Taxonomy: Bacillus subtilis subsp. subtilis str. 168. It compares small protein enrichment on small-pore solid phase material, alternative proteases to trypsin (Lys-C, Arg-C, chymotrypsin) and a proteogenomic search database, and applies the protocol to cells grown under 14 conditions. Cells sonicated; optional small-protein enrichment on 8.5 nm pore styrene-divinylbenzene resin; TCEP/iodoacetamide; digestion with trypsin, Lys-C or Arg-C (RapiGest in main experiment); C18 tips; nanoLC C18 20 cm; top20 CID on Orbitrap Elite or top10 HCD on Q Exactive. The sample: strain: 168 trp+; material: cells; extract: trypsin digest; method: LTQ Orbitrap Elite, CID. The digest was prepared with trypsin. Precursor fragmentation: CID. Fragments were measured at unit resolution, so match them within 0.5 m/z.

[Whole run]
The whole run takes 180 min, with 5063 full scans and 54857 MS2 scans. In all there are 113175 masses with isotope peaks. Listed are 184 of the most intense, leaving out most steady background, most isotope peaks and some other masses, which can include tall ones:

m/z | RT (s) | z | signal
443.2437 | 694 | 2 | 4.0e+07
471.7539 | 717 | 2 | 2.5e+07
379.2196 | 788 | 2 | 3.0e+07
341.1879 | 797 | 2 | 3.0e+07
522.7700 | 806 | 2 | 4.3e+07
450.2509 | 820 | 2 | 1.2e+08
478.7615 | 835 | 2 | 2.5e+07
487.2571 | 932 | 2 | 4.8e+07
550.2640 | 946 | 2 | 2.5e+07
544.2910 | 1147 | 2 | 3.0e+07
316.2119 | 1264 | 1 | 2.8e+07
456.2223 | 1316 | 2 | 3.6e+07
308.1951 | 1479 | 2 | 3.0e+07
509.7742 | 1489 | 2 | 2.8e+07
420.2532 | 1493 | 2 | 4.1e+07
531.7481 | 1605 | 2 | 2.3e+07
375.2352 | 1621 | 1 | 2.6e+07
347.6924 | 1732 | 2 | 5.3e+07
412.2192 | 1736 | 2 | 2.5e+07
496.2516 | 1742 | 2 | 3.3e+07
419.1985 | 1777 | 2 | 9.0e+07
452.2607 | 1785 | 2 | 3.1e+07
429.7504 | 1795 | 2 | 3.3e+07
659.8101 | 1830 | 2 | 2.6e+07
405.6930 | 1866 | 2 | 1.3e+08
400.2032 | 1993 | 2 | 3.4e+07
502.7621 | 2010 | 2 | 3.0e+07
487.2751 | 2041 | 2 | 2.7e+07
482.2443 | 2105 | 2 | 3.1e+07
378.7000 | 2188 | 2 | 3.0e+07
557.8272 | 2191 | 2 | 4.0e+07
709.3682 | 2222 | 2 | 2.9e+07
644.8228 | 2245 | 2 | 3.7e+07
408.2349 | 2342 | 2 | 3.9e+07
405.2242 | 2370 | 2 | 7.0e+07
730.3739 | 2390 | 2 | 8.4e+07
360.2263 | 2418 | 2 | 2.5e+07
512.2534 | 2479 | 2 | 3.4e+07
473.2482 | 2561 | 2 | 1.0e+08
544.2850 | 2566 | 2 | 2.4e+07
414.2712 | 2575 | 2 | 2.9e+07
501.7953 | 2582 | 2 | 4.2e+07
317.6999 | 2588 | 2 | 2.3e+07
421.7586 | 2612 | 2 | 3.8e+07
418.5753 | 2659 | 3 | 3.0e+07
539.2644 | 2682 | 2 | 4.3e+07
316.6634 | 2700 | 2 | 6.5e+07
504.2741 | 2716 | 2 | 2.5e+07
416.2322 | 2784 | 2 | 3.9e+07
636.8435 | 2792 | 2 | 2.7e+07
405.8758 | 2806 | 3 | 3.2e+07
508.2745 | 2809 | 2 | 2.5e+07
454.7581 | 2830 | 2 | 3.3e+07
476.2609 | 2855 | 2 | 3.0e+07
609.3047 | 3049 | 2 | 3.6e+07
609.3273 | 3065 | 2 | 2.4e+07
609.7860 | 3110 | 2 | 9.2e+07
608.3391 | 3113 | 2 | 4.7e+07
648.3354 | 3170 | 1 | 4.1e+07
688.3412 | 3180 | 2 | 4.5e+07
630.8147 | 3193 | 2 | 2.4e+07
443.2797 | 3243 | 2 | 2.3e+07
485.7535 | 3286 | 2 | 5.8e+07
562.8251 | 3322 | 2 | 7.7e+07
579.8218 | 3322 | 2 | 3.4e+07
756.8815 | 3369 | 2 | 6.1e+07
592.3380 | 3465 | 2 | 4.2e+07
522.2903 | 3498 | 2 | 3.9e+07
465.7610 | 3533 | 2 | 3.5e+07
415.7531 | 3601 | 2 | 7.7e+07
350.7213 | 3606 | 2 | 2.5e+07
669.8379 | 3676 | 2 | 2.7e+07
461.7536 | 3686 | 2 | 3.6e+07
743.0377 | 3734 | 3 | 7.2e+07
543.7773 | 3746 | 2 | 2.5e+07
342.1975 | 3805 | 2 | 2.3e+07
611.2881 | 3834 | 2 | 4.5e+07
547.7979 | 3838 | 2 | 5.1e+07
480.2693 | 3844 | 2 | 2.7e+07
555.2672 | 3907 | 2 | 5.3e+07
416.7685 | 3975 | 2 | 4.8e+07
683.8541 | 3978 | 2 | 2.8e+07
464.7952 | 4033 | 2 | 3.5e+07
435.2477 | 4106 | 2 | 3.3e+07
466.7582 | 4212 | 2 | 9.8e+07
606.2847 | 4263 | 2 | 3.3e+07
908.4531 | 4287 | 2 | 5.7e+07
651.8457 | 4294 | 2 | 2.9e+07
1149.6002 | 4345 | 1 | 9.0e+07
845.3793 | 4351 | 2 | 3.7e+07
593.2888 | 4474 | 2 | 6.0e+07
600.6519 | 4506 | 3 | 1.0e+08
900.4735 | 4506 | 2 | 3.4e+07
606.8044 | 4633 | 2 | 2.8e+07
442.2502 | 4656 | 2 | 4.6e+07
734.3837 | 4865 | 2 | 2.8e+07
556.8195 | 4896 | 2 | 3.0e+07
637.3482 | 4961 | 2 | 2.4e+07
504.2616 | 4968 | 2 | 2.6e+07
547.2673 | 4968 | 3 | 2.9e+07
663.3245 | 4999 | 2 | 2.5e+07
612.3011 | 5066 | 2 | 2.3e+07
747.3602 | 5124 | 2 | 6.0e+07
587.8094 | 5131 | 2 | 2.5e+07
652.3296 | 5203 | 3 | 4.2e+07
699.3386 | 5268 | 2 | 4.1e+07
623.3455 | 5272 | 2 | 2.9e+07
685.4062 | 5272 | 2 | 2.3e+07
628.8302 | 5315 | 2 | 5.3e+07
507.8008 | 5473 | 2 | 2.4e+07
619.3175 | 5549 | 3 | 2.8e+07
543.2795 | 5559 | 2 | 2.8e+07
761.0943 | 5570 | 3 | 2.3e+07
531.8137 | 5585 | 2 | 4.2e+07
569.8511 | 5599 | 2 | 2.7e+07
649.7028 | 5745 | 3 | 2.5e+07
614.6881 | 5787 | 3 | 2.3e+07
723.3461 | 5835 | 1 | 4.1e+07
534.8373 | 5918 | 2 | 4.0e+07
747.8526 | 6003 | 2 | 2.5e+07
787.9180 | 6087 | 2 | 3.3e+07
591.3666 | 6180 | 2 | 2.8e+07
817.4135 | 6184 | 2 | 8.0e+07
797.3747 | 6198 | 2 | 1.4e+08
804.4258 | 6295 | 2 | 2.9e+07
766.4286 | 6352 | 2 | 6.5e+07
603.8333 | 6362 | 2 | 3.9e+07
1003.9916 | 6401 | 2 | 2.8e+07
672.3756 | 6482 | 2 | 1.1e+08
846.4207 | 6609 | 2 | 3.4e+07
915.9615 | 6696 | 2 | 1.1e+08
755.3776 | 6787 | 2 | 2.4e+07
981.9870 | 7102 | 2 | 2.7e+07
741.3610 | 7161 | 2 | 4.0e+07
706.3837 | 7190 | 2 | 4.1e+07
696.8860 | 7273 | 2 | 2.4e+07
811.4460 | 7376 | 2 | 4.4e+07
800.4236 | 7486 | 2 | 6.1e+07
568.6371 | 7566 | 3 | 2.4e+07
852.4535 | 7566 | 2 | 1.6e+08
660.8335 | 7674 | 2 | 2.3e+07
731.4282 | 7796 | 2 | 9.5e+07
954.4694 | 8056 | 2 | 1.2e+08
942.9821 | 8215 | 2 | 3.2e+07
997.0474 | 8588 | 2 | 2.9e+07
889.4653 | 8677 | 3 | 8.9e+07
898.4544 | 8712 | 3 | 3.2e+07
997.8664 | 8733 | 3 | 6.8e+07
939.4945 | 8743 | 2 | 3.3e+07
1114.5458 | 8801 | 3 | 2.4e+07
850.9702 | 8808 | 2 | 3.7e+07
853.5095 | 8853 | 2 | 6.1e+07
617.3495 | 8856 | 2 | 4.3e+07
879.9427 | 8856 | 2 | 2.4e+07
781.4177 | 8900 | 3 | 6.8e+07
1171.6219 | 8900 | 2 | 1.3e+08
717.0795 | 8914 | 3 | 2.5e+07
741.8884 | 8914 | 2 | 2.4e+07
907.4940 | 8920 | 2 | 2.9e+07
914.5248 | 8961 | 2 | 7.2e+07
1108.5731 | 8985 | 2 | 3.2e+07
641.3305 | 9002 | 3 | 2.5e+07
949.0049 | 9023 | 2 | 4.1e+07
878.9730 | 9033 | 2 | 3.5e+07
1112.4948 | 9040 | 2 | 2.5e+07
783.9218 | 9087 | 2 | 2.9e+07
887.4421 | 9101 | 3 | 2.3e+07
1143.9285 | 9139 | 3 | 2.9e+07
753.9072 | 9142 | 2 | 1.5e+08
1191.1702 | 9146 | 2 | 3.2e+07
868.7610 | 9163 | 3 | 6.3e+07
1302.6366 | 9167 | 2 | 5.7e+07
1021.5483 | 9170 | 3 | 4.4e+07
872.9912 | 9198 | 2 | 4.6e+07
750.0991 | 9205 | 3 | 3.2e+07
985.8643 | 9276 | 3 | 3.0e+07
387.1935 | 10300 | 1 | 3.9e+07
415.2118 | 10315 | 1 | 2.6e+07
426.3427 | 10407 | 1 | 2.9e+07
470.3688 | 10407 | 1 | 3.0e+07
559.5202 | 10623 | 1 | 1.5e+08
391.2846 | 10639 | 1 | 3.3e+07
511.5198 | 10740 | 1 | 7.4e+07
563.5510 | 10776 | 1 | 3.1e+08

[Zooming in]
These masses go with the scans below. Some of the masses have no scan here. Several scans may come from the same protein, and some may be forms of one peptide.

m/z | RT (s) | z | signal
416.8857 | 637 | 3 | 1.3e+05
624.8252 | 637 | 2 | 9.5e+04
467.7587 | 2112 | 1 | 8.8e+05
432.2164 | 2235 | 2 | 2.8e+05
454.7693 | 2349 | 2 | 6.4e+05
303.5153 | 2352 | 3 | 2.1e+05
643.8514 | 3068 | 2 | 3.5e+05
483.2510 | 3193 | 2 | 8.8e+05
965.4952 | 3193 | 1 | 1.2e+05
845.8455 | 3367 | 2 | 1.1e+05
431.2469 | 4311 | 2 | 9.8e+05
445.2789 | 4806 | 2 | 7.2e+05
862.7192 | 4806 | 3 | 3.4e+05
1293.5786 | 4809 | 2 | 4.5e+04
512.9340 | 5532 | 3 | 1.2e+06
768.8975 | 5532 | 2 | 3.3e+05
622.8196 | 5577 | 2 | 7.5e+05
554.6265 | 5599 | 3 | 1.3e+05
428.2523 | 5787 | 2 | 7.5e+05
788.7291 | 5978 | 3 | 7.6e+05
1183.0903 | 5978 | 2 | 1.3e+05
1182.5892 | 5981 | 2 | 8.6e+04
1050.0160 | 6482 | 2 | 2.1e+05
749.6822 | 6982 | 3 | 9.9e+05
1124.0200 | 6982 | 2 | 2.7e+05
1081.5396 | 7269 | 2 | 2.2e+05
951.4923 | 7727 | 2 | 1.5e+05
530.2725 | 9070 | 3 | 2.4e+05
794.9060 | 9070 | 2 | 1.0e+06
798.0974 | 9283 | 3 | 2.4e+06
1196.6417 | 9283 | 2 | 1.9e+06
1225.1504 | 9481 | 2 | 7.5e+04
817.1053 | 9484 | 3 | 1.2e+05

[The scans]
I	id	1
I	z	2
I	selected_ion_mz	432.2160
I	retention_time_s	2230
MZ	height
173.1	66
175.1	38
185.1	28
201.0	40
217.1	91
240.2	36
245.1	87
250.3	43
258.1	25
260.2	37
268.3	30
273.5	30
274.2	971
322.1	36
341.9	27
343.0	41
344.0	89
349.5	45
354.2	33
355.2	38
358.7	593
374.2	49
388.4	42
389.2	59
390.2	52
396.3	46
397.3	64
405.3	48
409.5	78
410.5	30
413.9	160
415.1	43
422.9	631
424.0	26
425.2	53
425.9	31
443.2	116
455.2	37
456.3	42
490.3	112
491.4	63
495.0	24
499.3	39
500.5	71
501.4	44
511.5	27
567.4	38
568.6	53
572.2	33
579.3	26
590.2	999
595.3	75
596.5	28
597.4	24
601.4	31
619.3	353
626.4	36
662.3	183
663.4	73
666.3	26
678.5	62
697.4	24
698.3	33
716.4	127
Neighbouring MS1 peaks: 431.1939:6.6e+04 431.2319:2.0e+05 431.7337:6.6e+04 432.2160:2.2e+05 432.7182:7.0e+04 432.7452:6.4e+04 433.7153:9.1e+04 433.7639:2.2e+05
Best match: FPETDVR (0.99)
Annotation: {"175.1": "y1", "217.1": "a2", "245.1": "b2", "274.2": "y2", "358.7": "y6++", "374.2": "b3", "389.2": "y3", "422.9": "precursor-H2O++", "490.3": "y4", "572.2": "b5-H2O", "590.2": "b5", "619.3": "y5", "698.3": "y6-H2O", "716.4": "y6"}

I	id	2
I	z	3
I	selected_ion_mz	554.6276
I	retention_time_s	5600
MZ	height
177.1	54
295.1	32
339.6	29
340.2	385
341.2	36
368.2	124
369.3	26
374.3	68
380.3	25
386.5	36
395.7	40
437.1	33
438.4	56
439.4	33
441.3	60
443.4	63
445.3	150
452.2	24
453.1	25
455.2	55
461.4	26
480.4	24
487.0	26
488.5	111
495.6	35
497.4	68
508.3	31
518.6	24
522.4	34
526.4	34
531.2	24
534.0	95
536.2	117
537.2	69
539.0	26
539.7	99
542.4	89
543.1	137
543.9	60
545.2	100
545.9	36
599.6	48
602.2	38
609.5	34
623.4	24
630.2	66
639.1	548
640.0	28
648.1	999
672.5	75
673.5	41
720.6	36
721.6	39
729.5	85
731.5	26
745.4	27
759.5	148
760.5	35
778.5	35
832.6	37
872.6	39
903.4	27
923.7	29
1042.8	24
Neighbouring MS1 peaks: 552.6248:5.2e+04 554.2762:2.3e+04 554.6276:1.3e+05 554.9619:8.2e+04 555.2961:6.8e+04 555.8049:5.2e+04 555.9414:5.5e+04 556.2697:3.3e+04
Best match: (cam)-FYPHTSISNLAGIGK (0.70)
Annotation: {"340.2": "a2", "368.2": "b2", "369.3": "b2 13C", "374.3": "y4", "380.3": "y8++", "445.3": "y5", "480.4": "y10++", "609.5": "b10++", "639.1": "y13-H2O++", "648.1": "y13++", "672.5": "y7", "729.5": "y14++", "759.5": "y8", "760.5": "y8 13C", "872.6": "y9", "903.4": "b7"}

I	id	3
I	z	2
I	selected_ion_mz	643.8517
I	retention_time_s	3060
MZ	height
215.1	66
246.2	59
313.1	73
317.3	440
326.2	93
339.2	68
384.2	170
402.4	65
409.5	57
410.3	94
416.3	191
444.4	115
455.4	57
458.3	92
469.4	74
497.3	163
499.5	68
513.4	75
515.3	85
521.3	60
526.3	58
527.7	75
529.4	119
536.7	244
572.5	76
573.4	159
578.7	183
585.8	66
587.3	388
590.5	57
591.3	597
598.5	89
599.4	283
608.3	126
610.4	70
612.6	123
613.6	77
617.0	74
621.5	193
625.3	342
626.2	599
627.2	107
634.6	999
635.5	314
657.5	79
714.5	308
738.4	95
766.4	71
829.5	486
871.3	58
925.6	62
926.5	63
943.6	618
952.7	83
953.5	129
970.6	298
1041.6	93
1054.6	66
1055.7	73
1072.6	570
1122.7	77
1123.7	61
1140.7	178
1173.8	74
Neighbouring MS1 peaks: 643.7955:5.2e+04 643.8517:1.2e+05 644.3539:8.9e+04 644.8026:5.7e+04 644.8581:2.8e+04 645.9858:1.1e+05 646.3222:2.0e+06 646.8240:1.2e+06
Best match: ITENN(deam)GQLVAVK (0.99)
Annotation: {"215.1": "b2", "246.2": "y2", "317.3": "y3", "326.2": "b3-H2O", "416.3": "y4", "458.3": "b4", "529.4": "y5", "536.7": "y10++", "573.4": "b5", "587.3": "y11++", "634.6": "precursor-H2O++", "657.5": "y6", "714.5": "y7", "829.5": "y8", "925.6": "y9-H2O", "926.5": "y9-NH3", "943.6": "y9", "953.5": "b9-NH3", "970.6": "b9", "1041.6": "b10", "1054.6": "y10-H2O", "1055.7": "y10-NH3", "1072.6": "y10", "1122.7": "b11-H2O", "1140.7": "b11", "1173.8": "y11"}

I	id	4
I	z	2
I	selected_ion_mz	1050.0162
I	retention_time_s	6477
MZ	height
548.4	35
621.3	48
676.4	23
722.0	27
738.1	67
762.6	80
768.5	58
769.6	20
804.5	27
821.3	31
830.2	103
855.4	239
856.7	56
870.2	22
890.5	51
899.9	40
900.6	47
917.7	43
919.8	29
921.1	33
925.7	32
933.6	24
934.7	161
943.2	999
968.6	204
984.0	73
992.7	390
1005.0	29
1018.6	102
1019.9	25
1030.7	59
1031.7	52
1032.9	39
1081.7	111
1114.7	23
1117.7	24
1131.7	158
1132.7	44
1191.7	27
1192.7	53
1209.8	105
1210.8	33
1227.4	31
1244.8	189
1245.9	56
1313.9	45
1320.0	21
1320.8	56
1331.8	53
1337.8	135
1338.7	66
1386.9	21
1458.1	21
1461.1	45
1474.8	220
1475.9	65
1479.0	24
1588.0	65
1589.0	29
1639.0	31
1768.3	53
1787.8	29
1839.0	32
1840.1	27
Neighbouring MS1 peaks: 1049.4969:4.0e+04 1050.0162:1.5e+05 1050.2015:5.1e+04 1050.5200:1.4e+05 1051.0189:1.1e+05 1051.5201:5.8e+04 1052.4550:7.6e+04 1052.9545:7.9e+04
Best match: DVPEALHQQILSFC(cam)EANK (0.99)
Annotation: {"621.3": "y5", "738.1": "y12++", "762.6": "b7", "768.5": "y6", "769.6": "y6 13C", "830.2": "y14++", "855.4": "y7", "890.5": "b8", "943.2": "y16++", "968.6": "y8", "992.7": "y17++", "1018.6": "b9", "1081.7": "y9", "1114.7": "b10-NH3", "1131.7": "b10", "1132.7": "b10 13C", "1191.7": "y10-H2O", "1192.7": "y10-NH3", "1209.8": "y10", "1210.8": "y10 13C", "1244.8": "b11", "1245.9": "b11 13C", "1313.9": "b12-H2O", "1320.8": "y11-NH3", "1331.8": "b12", "1337.8": "y11", "1338.7": "y11 13C", "1474.8": "y12", "1475.9": "y12 13C", "1479.0": "b13", "1588.0": "y13", "1589.0": "y13 13C", "1639.0": "b14", "1839.0": "b16", "1840.1": "b16 13C"}

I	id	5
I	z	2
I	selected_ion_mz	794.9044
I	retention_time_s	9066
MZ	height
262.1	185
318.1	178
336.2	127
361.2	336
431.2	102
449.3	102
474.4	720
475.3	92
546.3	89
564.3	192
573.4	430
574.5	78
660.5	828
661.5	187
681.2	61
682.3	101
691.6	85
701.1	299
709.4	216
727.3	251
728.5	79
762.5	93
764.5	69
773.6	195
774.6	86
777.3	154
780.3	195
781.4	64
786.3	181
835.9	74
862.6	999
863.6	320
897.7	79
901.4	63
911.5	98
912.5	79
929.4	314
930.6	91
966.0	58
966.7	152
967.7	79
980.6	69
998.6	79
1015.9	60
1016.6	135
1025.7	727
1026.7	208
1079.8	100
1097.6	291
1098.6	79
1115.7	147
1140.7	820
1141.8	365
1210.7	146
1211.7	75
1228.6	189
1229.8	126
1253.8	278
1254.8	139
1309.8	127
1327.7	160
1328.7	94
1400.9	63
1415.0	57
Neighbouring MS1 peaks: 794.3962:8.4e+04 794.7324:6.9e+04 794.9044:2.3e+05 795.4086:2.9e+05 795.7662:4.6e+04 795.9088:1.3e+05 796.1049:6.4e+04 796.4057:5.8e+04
Best match: TSFLDYAMSVIVSR (0.99)
Annotation: {"262.1": "y2", "318.1": "b3-H2O", "336.2": "b3", "361.2": "y3", "431.2": "b4-H2O", "449.3": "b4", "474.4": "y4", "475.3": "y4 13C", "546.3": "b5-H2O", "564.3": "b5", "573.4": "y5", "574.5": "y5 13C", "660.5": "y6", "661.5": "y6 13C", "701.1": "y12++", "709.4": "b6-H2O", "727.3": "b6", "728.5": "b6 13C", "773.6": "y7-H2O", "774.6": "y7-H2O 13C", "780.3": "b7-H2O", "781.4": "b7-H2O 13C", "786.3": "precursor-H2O++", "862.6": "y8", "863.6": "y8 13C", "901.4": "a8", "911.5": "b8-H2O", "929.4": "b8", "998.6": "b9-H2O", "1016.6": "b9", "1025.7": "y9", "1026.7": "y9 13C", "1097.6": "b10-H2O", "1098.6": "b10-H2O 13C", "1115.7": "b10", "1140.7": "y10", "1141.8": "y10 13C", "1210.7": "b11-H2O", "1211.7": "b11-H2O 13C", "1228.6": "b11", "1253.8": "y11", "1254.8": "y11 13C", "1327.7": "b12", "1328.7": "b12 13C", "1400.9": "y12"}

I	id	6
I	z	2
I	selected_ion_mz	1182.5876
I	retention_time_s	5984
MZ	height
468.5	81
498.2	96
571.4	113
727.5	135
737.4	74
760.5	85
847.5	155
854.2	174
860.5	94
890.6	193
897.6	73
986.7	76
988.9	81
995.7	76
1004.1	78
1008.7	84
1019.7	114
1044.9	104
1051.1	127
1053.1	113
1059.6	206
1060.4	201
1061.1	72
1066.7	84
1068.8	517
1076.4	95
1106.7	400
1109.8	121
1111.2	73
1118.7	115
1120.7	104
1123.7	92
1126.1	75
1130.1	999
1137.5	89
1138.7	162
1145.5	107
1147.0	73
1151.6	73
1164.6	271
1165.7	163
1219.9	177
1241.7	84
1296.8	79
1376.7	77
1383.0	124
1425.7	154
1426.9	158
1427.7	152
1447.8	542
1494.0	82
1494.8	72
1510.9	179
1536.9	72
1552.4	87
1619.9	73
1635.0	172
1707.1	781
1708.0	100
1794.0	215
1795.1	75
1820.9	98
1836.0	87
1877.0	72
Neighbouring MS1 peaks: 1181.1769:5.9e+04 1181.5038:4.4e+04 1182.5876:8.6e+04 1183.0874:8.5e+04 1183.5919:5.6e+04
Best match: LDENGEPVQYISEYRPVDIK (0.99)
Annotation: {"571.4": "y5", "727.5": "y6", "737.4": "b7-H2O", "854.2": "y14++", "890.6": "y7", "897.6": "b15++", "986.7": "b17-H2O++", "1004.1": "y17++", "1019.7": "y8", "1068.8": "y18++", "1106.7": "y9", "1109.8": "b19++", "1126.1": "y19++", "1145.5": "b10", "1219.9": "y10", "1241.7": "b11-NH3", "1510.9": "y12", "1619.9": "b14-H2O", "1707.1": "y14", "1708.0": "y14 13C", "1794.0": "b15", "1795.1": "b15 13C", "1836.0": "y15"}

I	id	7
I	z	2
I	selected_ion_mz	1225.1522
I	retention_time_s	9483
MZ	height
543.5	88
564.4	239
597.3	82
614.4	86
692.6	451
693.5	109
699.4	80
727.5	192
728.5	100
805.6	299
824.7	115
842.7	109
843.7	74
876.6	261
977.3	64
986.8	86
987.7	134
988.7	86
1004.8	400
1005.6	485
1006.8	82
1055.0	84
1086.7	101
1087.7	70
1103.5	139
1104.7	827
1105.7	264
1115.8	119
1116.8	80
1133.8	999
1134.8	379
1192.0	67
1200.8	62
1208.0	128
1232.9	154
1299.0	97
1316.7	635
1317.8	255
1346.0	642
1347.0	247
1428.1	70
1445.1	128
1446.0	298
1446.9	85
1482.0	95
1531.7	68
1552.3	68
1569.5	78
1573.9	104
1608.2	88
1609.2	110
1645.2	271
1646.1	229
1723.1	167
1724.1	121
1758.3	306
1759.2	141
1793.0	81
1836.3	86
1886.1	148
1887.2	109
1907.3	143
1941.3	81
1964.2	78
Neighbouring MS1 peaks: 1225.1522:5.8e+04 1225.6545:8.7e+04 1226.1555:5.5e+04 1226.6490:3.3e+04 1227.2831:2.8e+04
Best match: (cam)-LVSADAIDYVLVEQAIQEFIR (0.55) or LVSAD(cam)AIDYVLVEQAIQEFIR (0.05)
Same sequence; the site is what is uncertain.
Annotation, taking the likeliest candidate: {"543.5": "b5", "564.4": "y4", "614.4": "b6", "692.6": "y5", "693.5": "y5 13C", "699.4": "a7", "727.5": "b7", "728.5": "b7 13C", "805.6": "y6", "824.7": "b8-H2O", "842.7": "b8", "843.7": "b8 13C", "876.6": "y7", "986.8": "y8-H2O", "987.7": "b9-H2O or y8-NH3", "1004.8": "y8", "1005.6": "b9", "1006.8": "b9 13C", "1086.7": "b10-H2O", "1087.7": "b10-H2O 13C", "1104.7": "b10", "1105.7": "b10 13C", "1115.8": "y9-H2O", "1133.8": "y9", "1134.8": "y9 13C", "1200.8": "b11-NH3", "1232.9": "y10", "1299.0": "b12-H2O", "1316.7": "b12", "1317.8": "b12 13C", "1346.0": "y11", "1347.0": "y11 13C", "1445.1": "y12", "1446.0": "b13", "1446.9": "b13 13C", "1573.9": "b14", "1608.2": "y13", "1609.2": "y13 13C", "1645.2": "b15", "1646.1": "b15 13C", "1723.1": "y14", "1724.1": "y14 13C", "1758.3": "b16", "1759.2": "b16 13C", "1836.3": "y15", "1886.1": "b17", "1887.2": "b17 13C", "1907.3": "y16"}

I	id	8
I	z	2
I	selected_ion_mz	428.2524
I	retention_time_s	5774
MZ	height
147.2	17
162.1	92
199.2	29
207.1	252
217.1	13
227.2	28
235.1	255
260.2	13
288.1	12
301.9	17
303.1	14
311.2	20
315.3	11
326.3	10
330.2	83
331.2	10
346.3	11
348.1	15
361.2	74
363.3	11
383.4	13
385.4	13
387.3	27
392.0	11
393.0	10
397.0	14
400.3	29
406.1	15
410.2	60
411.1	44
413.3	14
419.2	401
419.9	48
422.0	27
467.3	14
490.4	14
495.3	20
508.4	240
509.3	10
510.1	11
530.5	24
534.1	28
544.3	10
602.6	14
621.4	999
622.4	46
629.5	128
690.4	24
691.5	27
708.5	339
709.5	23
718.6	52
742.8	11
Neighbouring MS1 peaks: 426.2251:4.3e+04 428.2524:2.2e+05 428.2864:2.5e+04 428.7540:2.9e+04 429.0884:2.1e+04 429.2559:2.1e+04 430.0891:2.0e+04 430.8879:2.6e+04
Best match: FSLFTIK (0.99)
Annotation: {"207.1": "a2", "235.1": "b2", "311.2": "y5++", "330.2": "b3-H2O", "361.2": "y3", "419.2": "precursor-H2O++", "508.4": "y4", "509.3": "y4 13C", "621.4": "y5", "622.4": "y5 13C", "690.4": "y6-H2O", "708.5": "y6"}

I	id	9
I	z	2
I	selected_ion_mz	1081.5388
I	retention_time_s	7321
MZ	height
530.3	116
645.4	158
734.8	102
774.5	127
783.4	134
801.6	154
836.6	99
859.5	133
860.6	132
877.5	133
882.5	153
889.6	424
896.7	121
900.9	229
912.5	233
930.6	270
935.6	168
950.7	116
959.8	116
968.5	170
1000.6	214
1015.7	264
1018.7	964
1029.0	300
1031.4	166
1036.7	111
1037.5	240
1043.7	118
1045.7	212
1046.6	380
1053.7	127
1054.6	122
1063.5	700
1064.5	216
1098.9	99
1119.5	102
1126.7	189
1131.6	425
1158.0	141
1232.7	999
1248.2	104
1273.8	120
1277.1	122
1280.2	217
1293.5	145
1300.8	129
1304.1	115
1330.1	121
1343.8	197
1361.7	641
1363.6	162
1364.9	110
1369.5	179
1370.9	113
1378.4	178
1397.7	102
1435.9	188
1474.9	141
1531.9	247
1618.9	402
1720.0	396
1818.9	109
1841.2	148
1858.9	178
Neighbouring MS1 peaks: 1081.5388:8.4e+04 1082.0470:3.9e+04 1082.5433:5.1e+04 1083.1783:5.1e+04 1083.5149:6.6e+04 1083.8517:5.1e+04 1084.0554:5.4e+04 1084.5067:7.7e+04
Best match: TEIVTSGLETIEDEDLIER (0.99)
Annotation: {"530.3": "y4", "645.4": "y5", "774.5": "y6", "801.6": "b8", "889.6": "y7", "912.5": "b9-H2O", "930.6": "b9", "1000.6": "y8-H2O", "1018.7": "y8", "1031.4": "y18++", "1126.7": "b11-H2O", "1131.6": "y9", "1232.7": "y10", "1273.8": "b12", "1343.8": "y11-H2O", "1361.7": "y11", "1474.9": "y12", "1531.9": "y13", "1618.9": "y14", "1720.0": "y15", "1818.9": "y16"}

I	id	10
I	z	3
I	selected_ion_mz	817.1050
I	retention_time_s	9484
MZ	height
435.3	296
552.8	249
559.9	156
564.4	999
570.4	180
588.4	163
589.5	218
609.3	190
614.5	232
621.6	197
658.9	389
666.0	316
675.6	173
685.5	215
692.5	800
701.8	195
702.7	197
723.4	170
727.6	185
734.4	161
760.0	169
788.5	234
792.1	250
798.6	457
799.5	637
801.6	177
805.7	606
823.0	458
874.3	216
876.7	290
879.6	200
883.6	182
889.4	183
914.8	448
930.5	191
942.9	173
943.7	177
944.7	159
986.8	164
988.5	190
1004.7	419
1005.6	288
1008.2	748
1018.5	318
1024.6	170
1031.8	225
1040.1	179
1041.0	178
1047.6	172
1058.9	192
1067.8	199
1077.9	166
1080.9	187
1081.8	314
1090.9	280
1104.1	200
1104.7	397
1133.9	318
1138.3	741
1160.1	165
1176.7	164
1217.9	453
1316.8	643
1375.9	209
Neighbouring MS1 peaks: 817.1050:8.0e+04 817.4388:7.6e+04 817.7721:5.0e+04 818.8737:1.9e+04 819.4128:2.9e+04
Best match: (cam)-LVSADAIDYVLVEQAIQEFIR (0.50) or LVSAD(cam)AIDYVLVEQAIQEFIR (0.10)
Same sequence; the site is what is uncertain.
Annotation, taking the likeliest candidate: {"435.3": "y3", "552.8": "b10++", "564.4": "y4", "614.5": "b6", "658.9": "b12++", "692.5": "y5", "727.6": "b7", "788.5": "y6-NH3", "805.7": "y6", "823.0": "b15++", "876.7": "y7", "879.6": "b16++", "943.7": "b17++", "1004.7": "y8", "1008.2": "b18++", "1081.8": "b19++", "1090.9": "y19++", "1104.7": "b10", "1133.9": "y9", "1138.3": "b20++", "1217.9": "b11", "1316.8": "b12"}

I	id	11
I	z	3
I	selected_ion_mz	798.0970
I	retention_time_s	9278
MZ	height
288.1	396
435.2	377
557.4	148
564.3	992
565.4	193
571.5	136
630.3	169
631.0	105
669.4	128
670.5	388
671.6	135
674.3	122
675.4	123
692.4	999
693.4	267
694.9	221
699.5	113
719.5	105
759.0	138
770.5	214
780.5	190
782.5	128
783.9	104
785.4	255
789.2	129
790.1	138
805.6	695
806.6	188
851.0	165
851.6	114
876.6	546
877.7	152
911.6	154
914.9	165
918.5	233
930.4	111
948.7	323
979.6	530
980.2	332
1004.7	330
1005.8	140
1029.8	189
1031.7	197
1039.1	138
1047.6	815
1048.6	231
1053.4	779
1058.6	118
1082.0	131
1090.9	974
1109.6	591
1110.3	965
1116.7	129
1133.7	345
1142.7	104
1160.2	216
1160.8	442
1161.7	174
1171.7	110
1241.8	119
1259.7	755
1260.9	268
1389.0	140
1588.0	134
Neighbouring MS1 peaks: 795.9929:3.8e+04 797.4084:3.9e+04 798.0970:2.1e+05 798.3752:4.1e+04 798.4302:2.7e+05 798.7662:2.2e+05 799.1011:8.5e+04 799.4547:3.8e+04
Best match: LVSADAIDYVLVEQAIQEFIR (0.99)
Annotation: {"288.1": "y2", "435.2": "y3", "557.4": "b6", "564.3": "y4", "565.4": "y4 13C", "630.3": "b12++", "670.5": "b7", "671.6": "b7 13C", "675.4": "y5-NH3", "692.4": "y5", "693.4": "y5 13C", "694.9": "b13++", "759.0": "b14++", "785.4": "b8", "805.6": "y6", "806.6": "y6 13C", "851.0": "b16++", "876.6": "y7", "877.7": "y7 13C", "914.9": "b17++", "918.5": "y15++", "930.4": "b9-H2O", "948.7": "b9", "979.6": "b18++", "1004.7": "y8", "1005.8": "y8 13C", "1053.4": "b19++", "1090.9": "y19++", "1109.6": "b20++", "1116.7": "y9-NH3", "1133.7": "y9", "1142.7": "b11-H2O", "1160.8": "b11", "1161.7": "b11 13C", "1241.8": "b12-H2O", "1259.7": "b12", "1260.9": "b12 13C", "1389.0": "b13", "1588.0": "b15"}

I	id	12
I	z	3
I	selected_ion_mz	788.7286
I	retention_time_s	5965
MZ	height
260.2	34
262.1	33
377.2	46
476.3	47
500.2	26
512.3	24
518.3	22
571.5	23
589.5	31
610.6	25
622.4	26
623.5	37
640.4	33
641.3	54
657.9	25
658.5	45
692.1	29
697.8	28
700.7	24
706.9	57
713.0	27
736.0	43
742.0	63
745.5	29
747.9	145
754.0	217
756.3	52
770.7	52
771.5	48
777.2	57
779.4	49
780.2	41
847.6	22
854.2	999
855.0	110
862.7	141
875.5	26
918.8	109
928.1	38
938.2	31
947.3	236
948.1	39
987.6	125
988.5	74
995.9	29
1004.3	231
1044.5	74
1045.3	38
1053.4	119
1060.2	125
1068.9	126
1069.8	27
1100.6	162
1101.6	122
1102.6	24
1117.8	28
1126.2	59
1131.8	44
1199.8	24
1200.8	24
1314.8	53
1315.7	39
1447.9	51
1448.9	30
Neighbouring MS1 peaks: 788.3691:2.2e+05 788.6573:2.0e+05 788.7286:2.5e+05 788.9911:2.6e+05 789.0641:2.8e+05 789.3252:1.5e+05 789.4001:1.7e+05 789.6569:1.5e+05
The same neutral mass as scan 6, in a different charge state and at about the same time. The peaks in common include scan 6's y5, y17++, y18++ and y19++.
Best match: LDENGEPVQYISEYRPVDIK (0.99)
Annotation: {"260.2": "y2", "512.3": "b5-NH3", "571.5": "y5", "610.6": "y10++", "641.3": "b6-NH3", "692.1": "y11++", "854.2": "y14++ or b8", "918.8": "y15++", "947.3": "y16++", "1004.3": "y17++", "1053.4": "b18++", "1068.9": "y18++", "1100.6": "b19-H2O++", "1126.2": "y19++"}

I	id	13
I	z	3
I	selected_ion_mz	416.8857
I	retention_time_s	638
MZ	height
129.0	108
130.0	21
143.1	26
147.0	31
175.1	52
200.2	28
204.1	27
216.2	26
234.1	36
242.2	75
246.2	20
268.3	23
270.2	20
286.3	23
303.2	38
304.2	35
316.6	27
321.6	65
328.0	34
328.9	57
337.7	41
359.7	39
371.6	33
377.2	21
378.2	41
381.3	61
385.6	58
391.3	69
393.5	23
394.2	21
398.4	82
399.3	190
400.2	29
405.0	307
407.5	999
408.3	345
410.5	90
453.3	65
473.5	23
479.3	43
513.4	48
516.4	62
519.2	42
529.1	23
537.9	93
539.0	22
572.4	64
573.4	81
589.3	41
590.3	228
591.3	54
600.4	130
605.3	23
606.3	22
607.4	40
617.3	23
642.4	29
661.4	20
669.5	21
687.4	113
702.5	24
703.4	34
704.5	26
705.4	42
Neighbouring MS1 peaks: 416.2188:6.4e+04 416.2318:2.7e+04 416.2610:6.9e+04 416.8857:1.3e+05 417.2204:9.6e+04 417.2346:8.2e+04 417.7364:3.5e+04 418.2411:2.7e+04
Best match: AKAEIEQTSSGK (0.99)
Annotation: {"129.0": "y1-H2O", "147.0": "y1", "200.2": "b2", "204.1": "y2", "378.2": "y4", "479.3": "y5", "513.4": "b5", "590.3": "y6-NH3", "591.3": "y6-NH3 13C", "607.4": "y6", "642.4": "b6"}

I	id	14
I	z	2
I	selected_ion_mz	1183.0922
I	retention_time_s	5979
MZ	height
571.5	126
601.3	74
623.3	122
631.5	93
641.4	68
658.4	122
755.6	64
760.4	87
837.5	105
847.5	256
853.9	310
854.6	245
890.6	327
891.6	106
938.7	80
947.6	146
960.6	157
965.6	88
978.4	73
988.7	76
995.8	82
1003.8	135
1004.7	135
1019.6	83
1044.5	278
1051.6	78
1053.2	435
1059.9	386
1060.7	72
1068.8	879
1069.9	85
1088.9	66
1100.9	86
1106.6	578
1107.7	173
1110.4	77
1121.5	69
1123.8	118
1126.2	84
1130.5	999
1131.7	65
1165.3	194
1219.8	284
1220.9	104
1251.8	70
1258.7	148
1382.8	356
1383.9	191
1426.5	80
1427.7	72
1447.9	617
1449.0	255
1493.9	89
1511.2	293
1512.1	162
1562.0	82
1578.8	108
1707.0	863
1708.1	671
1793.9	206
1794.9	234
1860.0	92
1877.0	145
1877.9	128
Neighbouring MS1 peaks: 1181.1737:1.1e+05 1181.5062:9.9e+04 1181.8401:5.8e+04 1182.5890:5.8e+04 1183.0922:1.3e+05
Best match: LDENGEPVQYISEYRPVDIK at M+1 (0.99)
Annotation: {"571.5": "y5", "641.4": "b6-NH3", "658.4": "b6", "837.5": "b8-NH3", "853.9": "y14++", "854.6": "b8", "890.6": "y7", "891.6": "y7 13C", "965.6": "b9-NH3", "1019.6": "y8", "1053.2": "b18++", "1068.8": "y18++", "1106.6": "y9", "1107.7": "y9 13C", "1126.2": "y19++", "1219.8": "y10", "1220.9": "y10 13C", "1258.7": "b11", "1382.8": "y11", "1383.9": "y11 13C", "1493.9": "y12-NH3", "1707.0": "y14", "1708.1": "y14 13C", "1793.9": "b15", "1794.9": "b15 13C"}

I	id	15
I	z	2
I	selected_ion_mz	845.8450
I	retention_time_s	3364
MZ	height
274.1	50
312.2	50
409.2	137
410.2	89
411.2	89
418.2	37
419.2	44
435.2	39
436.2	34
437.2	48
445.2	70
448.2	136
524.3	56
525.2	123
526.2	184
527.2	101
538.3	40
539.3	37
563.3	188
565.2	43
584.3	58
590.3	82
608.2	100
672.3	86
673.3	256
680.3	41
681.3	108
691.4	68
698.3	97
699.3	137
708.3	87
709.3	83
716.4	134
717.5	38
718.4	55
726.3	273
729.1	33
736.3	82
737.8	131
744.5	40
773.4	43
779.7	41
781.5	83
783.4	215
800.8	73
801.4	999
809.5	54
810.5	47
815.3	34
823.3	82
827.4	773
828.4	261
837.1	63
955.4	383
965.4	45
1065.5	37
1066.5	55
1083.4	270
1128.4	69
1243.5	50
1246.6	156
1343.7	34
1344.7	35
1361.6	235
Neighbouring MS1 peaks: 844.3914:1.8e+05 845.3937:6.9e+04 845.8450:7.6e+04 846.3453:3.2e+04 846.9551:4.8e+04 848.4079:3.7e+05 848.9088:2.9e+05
Best match: DTIDYQDNYDGSER (0.99)
Annotation: {"312.2": "b3-H2O", "445.2": "b4", "448.2": "y4", "563.3": "y5", "590.3": "b5-H2O", "608.2": "b5", "672.3": "y11-H2O++", "681.3": "y11++", "708.3": "a6 or y6-H2O", "718.4": "b6-H2O", "726.3": "y6", "736.3": "b6", "737.8": "y12++", "823.3": "y7-NH3", "837.1": "precursor-H2O++", "955.4": "y8", "965.4": "b8", "1065.5": "y9-H2O", "1083.4": "y9", "1128.4": "b9", "1243.5": "b10", "1246.6": "y10", "1343.7": "y11-H2O", "1361.6": "y11"}

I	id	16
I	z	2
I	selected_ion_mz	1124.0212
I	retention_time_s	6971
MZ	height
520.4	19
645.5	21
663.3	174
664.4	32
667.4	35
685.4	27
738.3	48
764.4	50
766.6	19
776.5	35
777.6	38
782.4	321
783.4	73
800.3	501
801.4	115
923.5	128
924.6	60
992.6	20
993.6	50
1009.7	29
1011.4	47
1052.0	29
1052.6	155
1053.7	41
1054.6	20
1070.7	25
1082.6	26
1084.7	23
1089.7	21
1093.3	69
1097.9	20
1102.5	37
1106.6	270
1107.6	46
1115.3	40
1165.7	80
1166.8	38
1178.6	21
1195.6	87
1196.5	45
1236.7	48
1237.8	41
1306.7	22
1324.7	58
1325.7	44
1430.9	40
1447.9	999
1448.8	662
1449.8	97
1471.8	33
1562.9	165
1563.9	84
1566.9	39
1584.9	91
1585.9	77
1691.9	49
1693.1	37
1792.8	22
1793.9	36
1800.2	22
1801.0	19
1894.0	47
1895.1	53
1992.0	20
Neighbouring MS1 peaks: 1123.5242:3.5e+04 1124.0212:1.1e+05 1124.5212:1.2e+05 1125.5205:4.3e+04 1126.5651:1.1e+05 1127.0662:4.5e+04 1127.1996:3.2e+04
Best match: HTDTTEDPNAIEFISQWSR (0.99)
Annotation: {"663.3": "y5 or b12++", "667.4": "b6-H2O", "685.4": "b6", "776.5": "y6", "782.4": "b7-H2O", "800.3": "b7", "801.4": "b7 13C", "923.5": "y7", "924.6": "y7 13C", "1011.4": "b9", "1052.6": "y8", "1053.7": "y8 13C", "1082.6": "b10", "1165.7": "y9", "1166.8": "y9 13C", "1178.6": "b11-NH3", "1195.6": "b11", "1196.5": "b11 13C", "1236.7": "y10", "1237.8": "y10 13C", "1306.7": "b12-H2O", "1324.7": "b12", "1325.7": "b12 13C", "1447.9": "y12", "1448.8": "y12 13C", "1471.8": "b13", "1562.9": "y13", "1563.9": "y13 13C", "1566.9": "b14-H2O", "1584.9": "b14", "1585.9": "b14 13C", "1691.9": "y14", "1693.1": "y14 13C", "1894.0": "y16", "1895.1": "y16 13C", "1992.0": "y17-NH3"}

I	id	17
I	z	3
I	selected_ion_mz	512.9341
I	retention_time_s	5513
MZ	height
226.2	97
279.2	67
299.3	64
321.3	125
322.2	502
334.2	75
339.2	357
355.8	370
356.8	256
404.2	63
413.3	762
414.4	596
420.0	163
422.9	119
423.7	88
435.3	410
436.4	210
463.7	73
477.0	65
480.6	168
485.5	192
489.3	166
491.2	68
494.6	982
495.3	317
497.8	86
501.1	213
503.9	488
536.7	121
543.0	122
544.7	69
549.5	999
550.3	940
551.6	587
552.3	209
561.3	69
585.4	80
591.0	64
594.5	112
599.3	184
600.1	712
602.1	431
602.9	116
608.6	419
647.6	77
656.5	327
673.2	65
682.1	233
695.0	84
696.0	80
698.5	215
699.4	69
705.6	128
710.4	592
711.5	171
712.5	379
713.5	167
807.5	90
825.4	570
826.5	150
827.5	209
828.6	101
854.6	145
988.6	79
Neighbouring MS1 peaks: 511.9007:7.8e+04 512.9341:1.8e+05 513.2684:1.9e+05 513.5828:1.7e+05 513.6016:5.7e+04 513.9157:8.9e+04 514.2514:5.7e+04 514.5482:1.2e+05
Best match: KPLPLYDC(cam)DLFR (0.99)
Annotation: {"226.2": "b2", "321.3": "b3-H2O", "322.2": "y2", "339.2": "b3", "355.8": "y5++", "413.3": "y6++", "435.3": "y3", "494.6": "b8++ or y7++", "543.0": "b9-H2O++ or y8-NH3++", "549.5": "b5", "550.3": "y4", "591.0": "y9-H2O++", "600.1": "y9++", "608.6": "b10++", "647.6": "y10-H2O++", "656.5": "y10++", "682.1": "b11++", "710.4": "y5", "711.5": "y5 13C", "712.5": "b6", "713.5": "b6 13C", "825.4": "y6", "826.5": "y6 13C", "827.5": "b7", "828.6": "b7 13C", "988.6": "y7"}

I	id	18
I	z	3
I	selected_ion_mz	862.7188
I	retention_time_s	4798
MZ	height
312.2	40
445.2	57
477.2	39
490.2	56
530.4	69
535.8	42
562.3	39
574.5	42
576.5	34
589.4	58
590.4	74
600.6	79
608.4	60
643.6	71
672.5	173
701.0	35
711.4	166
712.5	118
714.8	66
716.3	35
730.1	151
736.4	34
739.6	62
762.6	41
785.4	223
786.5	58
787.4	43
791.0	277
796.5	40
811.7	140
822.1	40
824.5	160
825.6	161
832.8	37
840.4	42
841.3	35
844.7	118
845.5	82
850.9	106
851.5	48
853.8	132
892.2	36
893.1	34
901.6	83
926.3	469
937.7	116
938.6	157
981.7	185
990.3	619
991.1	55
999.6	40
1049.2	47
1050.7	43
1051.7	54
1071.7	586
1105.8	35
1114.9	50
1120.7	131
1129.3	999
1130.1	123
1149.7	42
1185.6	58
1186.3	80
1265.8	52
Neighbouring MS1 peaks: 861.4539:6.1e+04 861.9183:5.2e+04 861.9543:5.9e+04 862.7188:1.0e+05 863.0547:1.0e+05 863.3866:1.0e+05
Compared with scan 15, this peptide measures about 895.46 Da heavier. The peaks in common include scan 15's b4, b5 and b6. Moved by the same mass, divided by the ion's charge: scan 15's y11++ to 1129.3 (y19++ here), y12++ to 1185.6 (y20++ here).
Best match: DTIDYQDNYDGSEREPVVMPSR (0.99)
Annotation: {"312.2": "b3-H2O", "445.2": "b4", "490.2": "y4", "589.4": "y5", "608.4": "b5", "672.5": "y12++", "730.1": "y13++", "736.4": "b6", "785.4": "y7", "786.5": "y7 13C", "791.0": "y20+++", "811.7": "y14++", "824.5": "y21+++", "851.5": "b7", "901.6": "b15++", "926.3": "y16++", "990.3": "y17++", "999.6": "b17++", "1049.2": "b18++", "1071.7": "y18++", "1129.3": "y19++", "1185.6": "y20++"}

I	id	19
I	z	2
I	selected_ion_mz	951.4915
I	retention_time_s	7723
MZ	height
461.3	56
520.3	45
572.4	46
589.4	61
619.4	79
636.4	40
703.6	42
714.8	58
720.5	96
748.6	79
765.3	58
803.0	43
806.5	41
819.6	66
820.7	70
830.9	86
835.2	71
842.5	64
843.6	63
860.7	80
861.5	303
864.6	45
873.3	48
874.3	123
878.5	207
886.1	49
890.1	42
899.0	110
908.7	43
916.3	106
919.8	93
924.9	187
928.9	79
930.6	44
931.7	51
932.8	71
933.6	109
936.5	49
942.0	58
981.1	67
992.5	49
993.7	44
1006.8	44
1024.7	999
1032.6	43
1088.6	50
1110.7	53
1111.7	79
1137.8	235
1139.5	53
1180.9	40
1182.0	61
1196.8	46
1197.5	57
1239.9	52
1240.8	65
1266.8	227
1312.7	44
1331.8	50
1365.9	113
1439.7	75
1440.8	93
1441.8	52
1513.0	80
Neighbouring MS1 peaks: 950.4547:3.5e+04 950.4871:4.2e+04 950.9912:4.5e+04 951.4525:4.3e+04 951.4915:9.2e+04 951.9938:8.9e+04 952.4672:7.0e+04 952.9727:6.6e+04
Best match: LFTVSLEYQVMQWQK at M+2 (0.90)
Annotation: {"520.3": "a5", "589.4": "y4", "720.5": "y5 or y11++", "819.6": "y6"}

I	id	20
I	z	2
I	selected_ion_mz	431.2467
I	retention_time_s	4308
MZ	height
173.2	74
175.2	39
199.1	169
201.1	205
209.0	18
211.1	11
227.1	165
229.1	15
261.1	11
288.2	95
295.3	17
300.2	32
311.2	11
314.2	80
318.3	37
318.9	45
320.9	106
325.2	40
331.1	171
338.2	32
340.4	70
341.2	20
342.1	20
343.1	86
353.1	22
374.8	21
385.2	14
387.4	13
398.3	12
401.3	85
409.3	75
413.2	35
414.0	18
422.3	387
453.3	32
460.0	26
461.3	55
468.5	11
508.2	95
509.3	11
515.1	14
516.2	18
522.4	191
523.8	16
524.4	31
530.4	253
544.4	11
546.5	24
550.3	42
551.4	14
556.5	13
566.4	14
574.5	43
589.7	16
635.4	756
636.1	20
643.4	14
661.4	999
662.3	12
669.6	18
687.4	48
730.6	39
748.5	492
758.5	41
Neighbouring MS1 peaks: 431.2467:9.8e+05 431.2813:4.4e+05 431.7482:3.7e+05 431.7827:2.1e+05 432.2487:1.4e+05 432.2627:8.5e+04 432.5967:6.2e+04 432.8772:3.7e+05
Best match: ISMEILR (0.98)
Annotation: {"173.2": "a2", "175.2": "y1", "201.1": "b2", "288.2": "y2", "314.2": "b3-H2O", "331.1": "y5++", "374.8": "y6++", "401.3": "y3", "422.3": "precursor-H2O++", "461.3": "b4", "530.4": "y4", "574.5": "b5", "661.4": "y5", "662.3": "y5 13C", "687.4": "b6", "748.5": "y6"}

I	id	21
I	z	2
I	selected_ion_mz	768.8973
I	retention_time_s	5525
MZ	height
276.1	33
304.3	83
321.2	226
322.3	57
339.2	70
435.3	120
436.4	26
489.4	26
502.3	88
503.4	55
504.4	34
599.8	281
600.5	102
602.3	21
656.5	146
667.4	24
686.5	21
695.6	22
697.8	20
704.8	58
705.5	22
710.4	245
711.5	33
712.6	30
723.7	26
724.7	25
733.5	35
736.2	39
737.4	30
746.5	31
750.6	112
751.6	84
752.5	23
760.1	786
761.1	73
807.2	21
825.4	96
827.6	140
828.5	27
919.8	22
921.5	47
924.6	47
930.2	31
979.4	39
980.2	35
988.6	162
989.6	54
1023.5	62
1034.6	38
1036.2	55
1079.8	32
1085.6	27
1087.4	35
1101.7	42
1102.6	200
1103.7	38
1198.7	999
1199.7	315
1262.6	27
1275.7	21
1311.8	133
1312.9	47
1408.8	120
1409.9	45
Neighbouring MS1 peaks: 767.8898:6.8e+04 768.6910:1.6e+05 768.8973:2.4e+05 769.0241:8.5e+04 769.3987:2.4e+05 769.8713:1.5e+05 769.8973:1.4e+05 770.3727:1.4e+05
The same neutral mass as scan 17, in a different charge state and at about the same time. The peaks in common include that scan's b3, b7, y3, y5, y6, y7, y9++ and y10++.
Best match: KPLPLYDC(cam)DLFR (0.99)
Annotation: {"304.3": "y2-H2O", "321.2": "b3-H2O", "339.2": "b3", "435.3": "y3", "436.4": "b4", "599.8": "y9++", "656.5": "y10++", "695.6": "b6-NH3", "710.4": "y5", "711.5": "y5 13C", "760.1": "precursor-H2O++", "825.4": "y6", "827.6": "b7", "828.5": "b7 13C", "988.6": "y7", "989.6": "y7 13C", "1085.6": "b9-NH3", "1101.7": "y8", "1102.6": "b9", "1103.7": "b9 13C", "1198.7": "y9", "1199.7": "y9 13C", "1311.8": "y10", "1312.9": "y10 13C", "1408.8": "y11", "1409.9": "y11 13C"}

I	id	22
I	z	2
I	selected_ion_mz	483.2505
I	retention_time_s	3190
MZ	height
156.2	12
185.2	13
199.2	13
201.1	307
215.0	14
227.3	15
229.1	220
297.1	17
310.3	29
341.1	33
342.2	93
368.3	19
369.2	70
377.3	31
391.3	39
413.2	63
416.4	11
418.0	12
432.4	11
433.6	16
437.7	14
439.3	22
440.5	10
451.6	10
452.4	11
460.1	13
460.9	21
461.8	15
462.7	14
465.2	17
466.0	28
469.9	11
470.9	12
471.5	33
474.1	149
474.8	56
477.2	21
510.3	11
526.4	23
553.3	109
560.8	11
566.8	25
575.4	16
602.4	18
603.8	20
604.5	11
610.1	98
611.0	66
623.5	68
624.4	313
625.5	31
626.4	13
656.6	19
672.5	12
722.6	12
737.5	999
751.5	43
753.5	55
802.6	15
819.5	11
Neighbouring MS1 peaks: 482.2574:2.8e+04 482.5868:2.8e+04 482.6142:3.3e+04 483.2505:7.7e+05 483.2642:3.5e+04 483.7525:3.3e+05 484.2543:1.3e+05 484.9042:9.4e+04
Best match: DILANEYK (0.99)
Annotation: {"201.1": "a2", "229.1": "b2", "310.3": "y2", "342.2": "b3", "369.2": "y6++", "413.2": "b4", "439.3": "y3", "474.1": "precursor-H2O++", "553.3": "y4", "624.4": "y5", "625.5": "y5 13C", "737.5": "y6"}

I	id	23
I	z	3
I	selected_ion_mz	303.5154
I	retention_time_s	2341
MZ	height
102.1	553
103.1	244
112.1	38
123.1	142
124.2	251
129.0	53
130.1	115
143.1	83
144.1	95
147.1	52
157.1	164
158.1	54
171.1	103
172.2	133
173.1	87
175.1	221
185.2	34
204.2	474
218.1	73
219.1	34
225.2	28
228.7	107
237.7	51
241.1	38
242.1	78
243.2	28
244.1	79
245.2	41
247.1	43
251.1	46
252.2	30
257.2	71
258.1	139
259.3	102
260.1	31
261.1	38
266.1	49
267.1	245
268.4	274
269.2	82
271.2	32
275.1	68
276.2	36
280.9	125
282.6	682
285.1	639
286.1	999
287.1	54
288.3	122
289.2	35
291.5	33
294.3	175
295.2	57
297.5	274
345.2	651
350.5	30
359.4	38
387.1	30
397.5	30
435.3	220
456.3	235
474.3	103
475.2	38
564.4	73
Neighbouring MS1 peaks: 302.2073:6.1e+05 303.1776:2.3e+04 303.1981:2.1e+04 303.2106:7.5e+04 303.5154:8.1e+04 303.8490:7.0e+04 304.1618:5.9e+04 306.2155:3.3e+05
Best match: AHILEGLR (0.99)
Annotation: {"157.1": "y1-H2O", "175.1": "y1", "218.1": "b4++", "237.7": "y4++", "271.2": "y2-NH3", "282.6": "b5++", "288.3": "y2", "294.3": "y5++", "297.5": "precursor-H2O+++", "345.2": "y3", "435.3": "b4", "456.3": "y4-H2O", "474.3": "y4", "475.2": "y4 13C", "564.4": "b5"}

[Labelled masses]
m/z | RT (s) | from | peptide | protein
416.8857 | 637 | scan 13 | AKAEIEQTSSGK | gyrA
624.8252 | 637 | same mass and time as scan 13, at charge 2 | AKAEIEQTSSGK | gyrA
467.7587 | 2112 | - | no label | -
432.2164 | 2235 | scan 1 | FPETDVR | gyrA
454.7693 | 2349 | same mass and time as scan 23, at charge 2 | AHILEGLR | gyrA
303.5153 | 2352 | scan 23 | AHILEGLR | gyrA
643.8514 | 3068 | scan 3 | ITENN(deam)GQLVAVK | gyrA
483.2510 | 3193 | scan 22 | DILANEYK | gyrA
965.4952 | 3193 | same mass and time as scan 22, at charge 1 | DILANEYK | gyrA
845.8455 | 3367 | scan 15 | DTIDYQDNYDGSER | gyrA
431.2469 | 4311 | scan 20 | ISMEILR | gyrA (or a close relative)
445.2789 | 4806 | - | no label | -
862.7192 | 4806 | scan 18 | DTIDYQDNYDGSEREPVVMPSR | gyrA
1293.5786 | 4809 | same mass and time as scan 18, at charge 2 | DTIDYQDNYDGSEREPVVMPSR | gyrA
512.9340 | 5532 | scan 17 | KPLPLYDC(cam)DLFR | srfAA
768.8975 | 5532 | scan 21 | KPLPLYDC(cam)DLFR | srfAA
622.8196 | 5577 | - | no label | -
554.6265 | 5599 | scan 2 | (cam)-FYPHTSISNLAGIGK (uncertain) | srfAA, if the peptide is right
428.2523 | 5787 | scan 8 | FSLFTIK | srfAA
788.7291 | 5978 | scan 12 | LDENGEPVQYISEYRPVDIK | srfAA
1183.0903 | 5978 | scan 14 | LDENGEPVQYISEYRPVDIK at M+1 | srfAA
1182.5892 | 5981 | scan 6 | LDENGEPVQYISEYRPVDIK | srfAA
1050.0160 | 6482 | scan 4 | DVPEALHQQILSFC(cam)EANK | srfAA
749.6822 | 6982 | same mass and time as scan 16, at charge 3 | HTDTTEDPNAIEFISQWSR | srfAA
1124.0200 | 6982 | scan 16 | HTDTTEDPNAIEFISQWSR | srfAA
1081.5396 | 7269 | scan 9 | TEIVTSGLETIEDEDLIER | gyrA
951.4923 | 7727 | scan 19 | LFTVSLEYQVMQWQK at M+2 | srfAA
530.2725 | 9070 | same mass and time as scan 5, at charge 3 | TSFLDYAMSVIVSR | gyrA
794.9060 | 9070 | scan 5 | TSFLDYAMSVIVSR | gyrA
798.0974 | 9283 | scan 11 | LVSADAIDYVLVEQAIQEFIR | srfAA
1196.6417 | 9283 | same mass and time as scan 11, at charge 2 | LVSADAIDYVLVEQAIQEFIR | srfAA
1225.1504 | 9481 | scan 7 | (cam)-LVSADAIDYVLVEQAIQEFIR (uncertain) | srfAA, if the peptide is right
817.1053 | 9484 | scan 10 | (cam)-LVSADAIDYVLVEQAIQEFIR (only a guess) | srfAA, if the peptide is right

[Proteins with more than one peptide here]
- Scans 1, 3, 5, 9, 13, 15, 18, 20, 22 and 23: 10 peptides of DNA gyrase subunit A (gyrA, P05653). These scans cover residues 20-33, 131-137, 142-163, 245-256, 377-384, 456-463, 485-503, 673-679 and 743-754 of its 821 residues. 1 of the peptides could also come from a close relative.
- Scans 4, 6, 8, 11, 12, 14, 16, 17, 19 and 21: 7 peptides of Surfactin synthase subunit 1 (srfAA, P27206). These scans cover residues 36-56, 67-105, 110-128, 230-247 and 347-361 of its 3587 residues. Scans 2, 7 and 10 may belong here too.